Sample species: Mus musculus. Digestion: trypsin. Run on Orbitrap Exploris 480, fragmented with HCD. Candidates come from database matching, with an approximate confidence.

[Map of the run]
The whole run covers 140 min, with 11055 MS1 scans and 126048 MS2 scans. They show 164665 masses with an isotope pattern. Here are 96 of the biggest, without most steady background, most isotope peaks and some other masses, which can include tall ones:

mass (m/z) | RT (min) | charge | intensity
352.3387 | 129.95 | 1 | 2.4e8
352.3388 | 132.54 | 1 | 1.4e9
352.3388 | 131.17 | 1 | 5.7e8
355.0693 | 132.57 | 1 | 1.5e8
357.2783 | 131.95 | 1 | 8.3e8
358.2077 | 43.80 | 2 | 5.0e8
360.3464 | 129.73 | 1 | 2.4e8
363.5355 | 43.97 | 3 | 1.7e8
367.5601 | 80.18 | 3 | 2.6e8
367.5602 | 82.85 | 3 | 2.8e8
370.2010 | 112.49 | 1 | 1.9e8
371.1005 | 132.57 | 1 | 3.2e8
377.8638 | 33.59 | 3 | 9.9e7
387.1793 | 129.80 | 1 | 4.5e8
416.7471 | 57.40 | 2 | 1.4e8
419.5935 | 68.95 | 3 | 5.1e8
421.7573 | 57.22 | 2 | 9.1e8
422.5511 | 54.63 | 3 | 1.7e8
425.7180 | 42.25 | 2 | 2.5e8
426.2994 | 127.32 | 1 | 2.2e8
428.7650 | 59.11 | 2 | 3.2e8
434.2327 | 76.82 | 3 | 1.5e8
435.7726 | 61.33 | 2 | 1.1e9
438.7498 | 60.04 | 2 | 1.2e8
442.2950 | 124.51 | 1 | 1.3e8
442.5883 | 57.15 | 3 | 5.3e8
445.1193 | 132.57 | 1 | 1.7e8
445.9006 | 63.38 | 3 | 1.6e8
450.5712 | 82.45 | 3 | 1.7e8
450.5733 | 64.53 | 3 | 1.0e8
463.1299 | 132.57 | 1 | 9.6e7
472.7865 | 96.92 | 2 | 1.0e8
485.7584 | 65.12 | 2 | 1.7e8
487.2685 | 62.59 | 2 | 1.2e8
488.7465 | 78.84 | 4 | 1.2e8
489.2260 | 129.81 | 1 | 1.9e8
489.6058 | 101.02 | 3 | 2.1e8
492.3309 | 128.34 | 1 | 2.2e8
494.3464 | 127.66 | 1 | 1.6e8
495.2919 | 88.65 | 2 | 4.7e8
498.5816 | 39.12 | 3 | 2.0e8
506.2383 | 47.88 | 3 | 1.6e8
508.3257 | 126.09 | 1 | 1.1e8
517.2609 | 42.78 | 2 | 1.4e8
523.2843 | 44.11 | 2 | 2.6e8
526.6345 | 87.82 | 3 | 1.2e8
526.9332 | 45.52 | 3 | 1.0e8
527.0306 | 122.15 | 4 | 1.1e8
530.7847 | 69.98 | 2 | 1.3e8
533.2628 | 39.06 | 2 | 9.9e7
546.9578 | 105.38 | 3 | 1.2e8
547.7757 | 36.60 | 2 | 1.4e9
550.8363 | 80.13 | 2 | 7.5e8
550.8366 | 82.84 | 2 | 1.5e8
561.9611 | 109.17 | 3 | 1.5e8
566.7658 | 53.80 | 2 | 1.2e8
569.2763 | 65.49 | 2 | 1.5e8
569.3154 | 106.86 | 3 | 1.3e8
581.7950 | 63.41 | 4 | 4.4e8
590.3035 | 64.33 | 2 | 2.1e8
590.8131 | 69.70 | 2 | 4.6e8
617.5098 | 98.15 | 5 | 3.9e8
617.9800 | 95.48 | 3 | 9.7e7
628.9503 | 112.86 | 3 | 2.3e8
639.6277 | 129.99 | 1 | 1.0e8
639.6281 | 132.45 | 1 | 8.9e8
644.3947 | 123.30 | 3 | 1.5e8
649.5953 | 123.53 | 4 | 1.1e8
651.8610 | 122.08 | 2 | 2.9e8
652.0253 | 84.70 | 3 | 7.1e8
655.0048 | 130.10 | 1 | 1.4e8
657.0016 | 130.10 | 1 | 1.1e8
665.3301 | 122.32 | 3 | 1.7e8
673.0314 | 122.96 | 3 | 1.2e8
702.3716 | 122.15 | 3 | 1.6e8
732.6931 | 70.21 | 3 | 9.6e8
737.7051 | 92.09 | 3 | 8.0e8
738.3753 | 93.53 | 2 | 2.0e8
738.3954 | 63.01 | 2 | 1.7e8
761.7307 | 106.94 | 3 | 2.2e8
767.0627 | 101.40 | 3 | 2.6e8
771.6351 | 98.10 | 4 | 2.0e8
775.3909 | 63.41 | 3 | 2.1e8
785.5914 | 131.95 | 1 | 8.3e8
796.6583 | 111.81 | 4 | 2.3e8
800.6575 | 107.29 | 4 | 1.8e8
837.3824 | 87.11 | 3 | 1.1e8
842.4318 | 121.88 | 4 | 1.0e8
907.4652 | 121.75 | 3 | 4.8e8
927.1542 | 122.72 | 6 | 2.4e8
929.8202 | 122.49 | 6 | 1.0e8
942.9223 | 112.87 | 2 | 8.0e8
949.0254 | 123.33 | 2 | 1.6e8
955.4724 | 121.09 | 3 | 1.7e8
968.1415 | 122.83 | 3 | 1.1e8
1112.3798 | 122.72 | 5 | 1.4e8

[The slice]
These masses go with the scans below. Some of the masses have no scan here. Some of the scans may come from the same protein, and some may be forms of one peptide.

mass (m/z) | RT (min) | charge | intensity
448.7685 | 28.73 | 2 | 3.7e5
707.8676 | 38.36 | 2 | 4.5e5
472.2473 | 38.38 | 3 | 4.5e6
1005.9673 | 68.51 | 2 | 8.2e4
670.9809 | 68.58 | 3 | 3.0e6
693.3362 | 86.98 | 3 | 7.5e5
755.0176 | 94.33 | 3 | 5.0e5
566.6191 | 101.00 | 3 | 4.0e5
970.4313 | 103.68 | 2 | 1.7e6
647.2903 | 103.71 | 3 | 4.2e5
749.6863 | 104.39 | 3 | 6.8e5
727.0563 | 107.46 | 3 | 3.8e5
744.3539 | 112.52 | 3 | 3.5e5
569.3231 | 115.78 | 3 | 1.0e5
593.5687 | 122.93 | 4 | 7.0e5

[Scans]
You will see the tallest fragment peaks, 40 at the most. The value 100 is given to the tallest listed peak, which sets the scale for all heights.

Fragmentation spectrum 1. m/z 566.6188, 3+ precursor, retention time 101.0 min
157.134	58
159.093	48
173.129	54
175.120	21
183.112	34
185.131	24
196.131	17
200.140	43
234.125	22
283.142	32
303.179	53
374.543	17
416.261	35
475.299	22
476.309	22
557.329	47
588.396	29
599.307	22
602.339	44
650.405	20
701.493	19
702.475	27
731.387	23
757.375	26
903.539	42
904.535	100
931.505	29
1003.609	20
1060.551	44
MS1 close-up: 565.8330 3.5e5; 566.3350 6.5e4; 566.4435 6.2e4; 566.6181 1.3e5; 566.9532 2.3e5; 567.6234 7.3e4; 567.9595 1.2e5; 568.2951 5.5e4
Ranked matches:
- ALANMHESLEWLAGR, 99%
From: Exocyst complex component 4 (Exoc4, O35382)
Ions assigned: 175.120 [y1] | 303.179 [y3] | 416.261 [y4] | 602.339 [y5] | 731.387 [y6] | 931.505 [y8] | 1060.551 [y9] | 599.307 [y10(2+)] | 757.375 [y13(2+)] | 185.131 [b2] | 157.134 [a2] | 159.093 [imm(W)]

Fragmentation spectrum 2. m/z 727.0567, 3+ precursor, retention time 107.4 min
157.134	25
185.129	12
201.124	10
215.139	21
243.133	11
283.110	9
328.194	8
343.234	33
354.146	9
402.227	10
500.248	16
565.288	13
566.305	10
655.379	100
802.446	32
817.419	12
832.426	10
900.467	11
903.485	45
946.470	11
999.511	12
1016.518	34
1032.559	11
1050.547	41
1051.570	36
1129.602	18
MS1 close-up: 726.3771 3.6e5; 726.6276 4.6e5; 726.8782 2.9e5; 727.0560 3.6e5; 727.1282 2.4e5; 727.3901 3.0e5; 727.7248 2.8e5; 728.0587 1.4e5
Ranked matches:
- ALQGFKEGNALFTFPNTPVK, 90%
From: Sulfide:quinone oxidoreductase, mitochondrial (Sqor, Q9R112)
Ions assigned: 343.234 [y3] | 655.379 [y6] | 328.194 [y6(2+)] | 802.446 [y7] | 185.129 [b2] | 1016.518 [b10] | 1129.602 [b11] | 1032.559 [y9-H2O] | 500.248 [b5-NH3] | 157.134 [a2]

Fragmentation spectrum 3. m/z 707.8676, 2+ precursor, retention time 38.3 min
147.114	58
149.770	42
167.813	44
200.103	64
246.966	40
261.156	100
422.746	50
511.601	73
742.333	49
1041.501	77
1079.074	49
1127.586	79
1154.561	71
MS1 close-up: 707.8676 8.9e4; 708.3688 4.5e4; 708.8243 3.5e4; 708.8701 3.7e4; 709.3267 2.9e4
Ranked matches:
- AQQEERLEGINK, 90%
From: Allograft inflammatory factor 1 (Aif1, O70200)
Ions assigned: 147.114 [y1] | 261.156 [y2] | 200.103 [b2] | 742.333 [b6] | 1041.501 [b9] | 1154.561 [b10]

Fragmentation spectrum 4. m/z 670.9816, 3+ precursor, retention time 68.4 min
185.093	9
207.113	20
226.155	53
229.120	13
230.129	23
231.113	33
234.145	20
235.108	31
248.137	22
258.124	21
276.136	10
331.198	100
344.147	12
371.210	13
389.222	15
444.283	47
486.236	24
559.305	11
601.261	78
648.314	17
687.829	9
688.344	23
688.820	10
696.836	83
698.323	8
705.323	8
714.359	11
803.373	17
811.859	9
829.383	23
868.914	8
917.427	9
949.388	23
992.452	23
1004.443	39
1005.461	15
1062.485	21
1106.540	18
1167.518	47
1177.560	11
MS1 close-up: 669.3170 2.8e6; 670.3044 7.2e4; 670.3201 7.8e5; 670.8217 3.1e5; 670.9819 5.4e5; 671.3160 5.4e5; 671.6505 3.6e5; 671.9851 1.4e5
Ranked matches:
- QFLDDPKYSNDEDLPSK, 99%
From: Allograft inflammatory factor 1 (Aif1, O70200)
Ions assigned: 234.145 [y2] | 331.198 [y3] | 444.283 [y4] | 559.305 [y5] | 688.344 [y6] | 803.373 [y7] | 917.427 [y8] | 1004.443 [y9] | 1167.518 [y10] | 648.314 [y11(2+)] | 696.836 [y12(2+)] | 811.859 [y14(2+)] | 276.136 [b2] | 389.222 [b3] | 687.829 [y12-H2O(2+)] | 258.124 [b2-H2O] | 371.210 [b3-H2O] | 486.236 [b4-H2O] | 601.261 [b5-H2O] | 698.323 [b6-H2O] | 248.137 [a2] | 185.093 [internal-PS] | 226.155 [internal-PK] | 229.120 [internal-LD] | 344.147 [internal-LDD] | 705.323 [internal-PKYSND]

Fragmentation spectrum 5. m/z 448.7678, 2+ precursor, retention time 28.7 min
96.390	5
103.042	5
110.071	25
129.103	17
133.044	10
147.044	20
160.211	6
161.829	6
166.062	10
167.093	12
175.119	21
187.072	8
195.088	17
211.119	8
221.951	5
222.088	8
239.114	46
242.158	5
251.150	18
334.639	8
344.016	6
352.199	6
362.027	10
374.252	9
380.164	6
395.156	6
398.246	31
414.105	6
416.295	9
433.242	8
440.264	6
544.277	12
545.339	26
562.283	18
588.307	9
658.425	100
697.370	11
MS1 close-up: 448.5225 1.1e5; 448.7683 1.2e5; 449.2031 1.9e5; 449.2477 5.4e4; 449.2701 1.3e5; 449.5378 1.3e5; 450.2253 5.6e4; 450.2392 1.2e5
Ranked matches:
- THLELKR, 98%
From: Allograft inflammatory factor 1 (Aif1, O70200)
Ions assigned: 175.119 [y1] | 416.295 [y3] | 545.339 [y4] | 658.425 [y5] | 398.246 [y6(2+)] | 239.114 [b2] | 352.199 [b3] | 211.119 [a2] | 251.150 [internal-HL] | 110.071 [imm(H)]

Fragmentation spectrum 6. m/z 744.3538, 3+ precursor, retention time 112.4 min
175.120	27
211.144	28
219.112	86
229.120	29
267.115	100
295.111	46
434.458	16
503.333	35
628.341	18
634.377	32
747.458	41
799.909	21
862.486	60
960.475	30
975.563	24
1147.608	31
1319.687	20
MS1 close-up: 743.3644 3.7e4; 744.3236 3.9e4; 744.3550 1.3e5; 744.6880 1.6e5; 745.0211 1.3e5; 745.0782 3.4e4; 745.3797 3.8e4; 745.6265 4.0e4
Ranked matches:
- YMEFDLNGNGDIDIMSLKR, 90%
From: Allograft inflammatory factor 1 (Aif1, O70200)
Ions assigned: 175.120 [y1] | 503.333 [y4] | 634.377 [y5] | 747.458 [y6] | 862.486 [y7] | 975.563 [y8] | 1147.608 [y10] | 295.111 [b2] | 960.475 [y17-NH3(2+)] | 267.115 [a2] | 229.120 [internal-DL]

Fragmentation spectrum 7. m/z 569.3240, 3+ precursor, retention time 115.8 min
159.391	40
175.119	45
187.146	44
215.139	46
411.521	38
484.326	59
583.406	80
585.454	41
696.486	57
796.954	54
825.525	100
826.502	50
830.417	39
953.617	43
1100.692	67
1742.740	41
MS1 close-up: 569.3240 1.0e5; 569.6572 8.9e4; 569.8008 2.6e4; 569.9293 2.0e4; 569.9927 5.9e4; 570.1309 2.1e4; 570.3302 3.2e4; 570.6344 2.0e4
Ranked matches:
- ITDFEFKELVVLPR, 99%
From: MOB kinase activator 2 (Mob2, Q8VI63)
Ions assigned: 175.119 [y1] | 484.326 [y4] | 696.486 [y6] | 825.525 [y7] | 953.617 [y8] | 1100.692 [y9] | 215.139 [b2] | 187.146 [a2]

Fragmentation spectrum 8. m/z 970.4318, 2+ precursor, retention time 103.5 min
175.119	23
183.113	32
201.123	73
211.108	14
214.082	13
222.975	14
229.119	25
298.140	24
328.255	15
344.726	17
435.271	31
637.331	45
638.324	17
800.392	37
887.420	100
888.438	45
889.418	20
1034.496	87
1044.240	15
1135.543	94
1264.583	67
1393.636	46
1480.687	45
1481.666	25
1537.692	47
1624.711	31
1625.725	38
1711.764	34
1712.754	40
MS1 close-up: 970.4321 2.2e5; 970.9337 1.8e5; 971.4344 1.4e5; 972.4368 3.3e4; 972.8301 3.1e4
Ranked matches:
- EVSSGSEETFSYSDFLR, 99%
From: Allograft inflammatory factor 1 (Aif1, O70200)
Ions assigned: 175.119 [y1] | 435.271 [y3] | 637.331 [y5] | 800.392 [y6] | 887.420 [y7] | 1034.496 [y8] | 1135.543 [y9] | 1264.583 [y10] | 1393.636 [y11] | 1537.692 [y13] | 1624.711 [y14] | 1711.764 [y15] | 229.119 [b2] | 211.108 [b2-H2O] | 298.140 [b3-H2O] | 201.123 [a2] | 1625.725 [y14+i] | 1712.754 [y15+i]

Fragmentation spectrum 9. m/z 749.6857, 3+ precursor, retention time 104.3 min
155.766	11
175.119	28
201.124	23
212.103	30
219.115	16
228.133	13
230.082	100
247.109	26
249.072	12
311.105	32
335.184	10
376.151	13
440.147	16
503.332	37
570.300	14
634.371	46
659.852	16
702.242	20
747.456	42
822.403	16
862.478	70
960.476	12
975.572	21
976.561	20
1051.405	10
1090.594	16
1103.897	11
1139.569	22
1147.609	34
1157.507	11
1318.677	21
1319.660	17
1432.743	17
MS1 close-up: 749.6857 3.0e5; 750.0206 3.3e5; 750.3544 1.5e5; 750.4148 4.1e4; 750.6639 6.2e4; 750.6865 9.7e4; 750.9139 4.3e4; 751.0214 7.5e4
Relative to scan 6, the neutral mass is about 16.00 Da heavier. Recurring here: that scan's y1, y4, y5, y6, y7, y8 and y10. Shifted by that mass: that scan's b2 to 311.105.
Ranked matches:
- YM[Oxidation]EFDLNGNGDIDIMSLKR, 99%
From: Allograft inflammatory factor 1 (Aif1, O70200)
Ions assigned: 175.119 [y1] | 503.332 [y4] | 634.371 [y5] | 747.456 [y6] | 862.478 [y7] | 975.572 [y8] | 1090.594 [y9] | 1147.609 [y10] | 1318.677 [y12] | 659.852 [y12(2+)] | 1432.743 [y13] | 311.105 [b2] | 440.147 [b3] | 702.242 [b5] | 822.403 [y15-NH3(2+)] | 960.476 [y17-NH3(2+)] | 247.109 [b2-CH4SO] | 376.151 [b3-CH4SO] | 201.124 [internal-SL] | 228.133 [internal-LN]

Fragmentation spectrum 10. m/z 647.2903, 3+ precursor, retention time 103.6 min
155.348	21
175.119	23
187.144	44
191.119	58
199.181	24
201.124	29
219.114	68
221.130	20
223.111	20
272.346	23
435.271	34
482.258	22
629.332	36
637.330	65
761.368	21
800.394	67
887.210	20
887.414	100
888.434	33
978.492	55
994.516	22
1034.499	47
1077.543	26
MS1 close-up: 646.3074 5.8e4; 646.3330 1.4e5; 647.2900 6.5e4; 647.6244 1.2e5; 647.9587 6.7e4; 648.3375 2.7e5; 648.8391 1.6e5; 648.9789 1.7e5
Same neutral mass as scan 8, at another charge and at about the same time. Shared peaks include that scan's y1, y3, y5, y6 and y8.
Ranked matches:
- EVSSGSEETFSYSDFLR, 90%
From: Allograft inflammatory factor 1 (Aif1, O70200)
Ions assigned: 175.119 [y1] | 435.271 [y3] | 637.330 [y5] | 800.394 [y6] | 1034.499 [y8] | 201.124 [a2]

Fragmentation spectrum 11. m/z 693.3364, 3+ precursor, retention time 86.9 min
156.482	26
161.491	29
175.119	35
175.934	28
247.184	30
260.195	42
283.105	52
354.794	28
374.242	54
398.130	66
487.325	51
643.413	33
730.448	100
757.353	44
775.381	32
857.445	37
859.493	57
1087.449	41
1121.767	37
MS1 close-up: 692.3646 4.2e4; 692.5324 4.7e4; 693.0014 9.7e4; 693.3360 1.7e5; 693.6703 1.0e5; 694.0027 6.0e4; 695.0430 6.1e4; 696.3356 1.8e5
Ranked matches: no reliable match

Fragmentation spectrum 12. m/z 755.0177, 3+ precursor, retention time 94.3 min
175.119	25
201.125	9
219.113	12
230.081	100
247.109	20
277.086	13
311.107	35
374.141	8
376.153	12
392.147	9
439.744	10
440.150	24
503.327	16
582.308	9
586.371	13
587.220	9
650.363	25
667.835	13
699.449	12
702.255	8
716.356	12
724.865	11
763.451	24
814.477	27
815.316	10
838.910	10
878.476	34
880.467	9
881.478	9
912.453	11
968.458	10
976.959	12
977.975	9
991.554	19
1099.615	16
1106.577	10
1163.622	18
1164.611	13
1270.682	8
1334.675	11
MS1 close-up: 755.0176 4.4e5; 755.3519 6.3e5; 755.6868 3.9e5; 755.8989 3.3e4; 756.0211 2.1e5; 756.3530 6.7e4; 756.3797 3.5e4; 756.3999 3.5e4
Compared with scan 9, the neutral mass is about 16.00 Da heavier. Shared peaks include that scan's b2, b3, b5, y1 and y4. Moved by the same mass: scan 9's y5 to 650.363, y6 to 763.451, y7 to 878.476, y8 to 991.554, y9 to 1106.577.
Ranked matches:
- YM[Oxidation]EFDLNGNGDIDIM[Oxidation]SLKR, 99%
From: Allograft inflammatory factor 1 (Aif1, O70200)
Ions assigned: 175.119 [y1] | 503.327 [y4] | 650.363 [y5] | 763.451 [y6] | 878.476 [y7] | 439.744 [y7(2+)] | 991.554 [y8] | 1106.577 [y9] | 1163.622 [y10] | 582.308 [y10(2+)] | 1334.675 [y12] | 667.835 [y12(2+)] | 724.865 [y13(2+)] | 838.910 [y15(2+)] | 912.453 [y16(2+)] | 976.959 [y17(2+)] | 311.107 [b2] | 440.150 [b3] | 587.220 [b4] | 702.255 [b5] | 815.316 [b6] | 586.371 [y5-CH4SO] | 699.449 [y6-CH4SO] | 814.477 [y7-CH4SO] | 1099.615 [y10-CH4SO] | 1270.682 [y12-CH4SO] | 716.356 [y13-NH3(2+)] | 968.458 [y17-NH3(2+)] | 247.109 [b2-CH4SO] | 376.153 [b3-CH4SO] | 201.125 [internal-SL] | 277.086 [internal-M[Oxidation]E] | 392.147 [internal-EFD]

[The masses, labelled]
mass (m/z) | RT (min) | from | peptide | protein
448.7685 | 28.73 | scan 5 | THLELKR | Aif1
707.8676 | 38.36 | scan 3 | AQQEERLEGINK | Aif1
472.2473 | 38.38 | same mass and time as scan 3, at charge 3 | AQQEERLEGINK | Aif1
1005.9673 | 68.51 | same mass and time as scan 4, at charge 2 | QFLDDPKYSNDEDLPSK | Aif1
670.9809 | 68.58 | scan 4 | QFLDDPKYSNDEDLPSK | Aif1
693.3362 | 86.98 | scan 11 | unlabelled | -
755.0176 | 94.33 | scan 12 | YM[Oxidation]EFDLNGNGDIDIM[Oxidation]SLKR | Aif1
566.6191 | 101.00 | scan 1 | ALANMHESLEWLAGR | Exoc4
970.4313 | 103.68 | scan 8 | EVSSGSEETFSYSDFLR | Aif1
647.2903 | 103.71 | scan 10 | EVSSGSEETFSYSDFLR | Aif1
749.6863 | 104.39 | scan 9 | YM[Oxidation]EFDLNGNGDIDIMSLKR | Aif1
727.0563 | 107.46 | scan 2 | ALQGFKEGNALFTFPNTPVK | Sqor
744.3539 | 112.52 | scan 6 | YMEFDLNGNGDIDIMSLKR | Aif1
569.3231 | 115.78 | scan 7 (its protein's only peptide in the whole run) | ITDFEFKELVVLPR | Mob2 (rests on one peptide)
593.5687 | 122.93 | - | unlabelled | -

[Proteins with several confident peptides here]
- Scans 3, 4, 5, 6, 8, 9, 10 and 12: 5 peptides of Allograft inflammatory factor 1 (Aif1, O70200). These scans cover residues 18-46, 54-72, 82-88 and 92-108 of its 147 residues.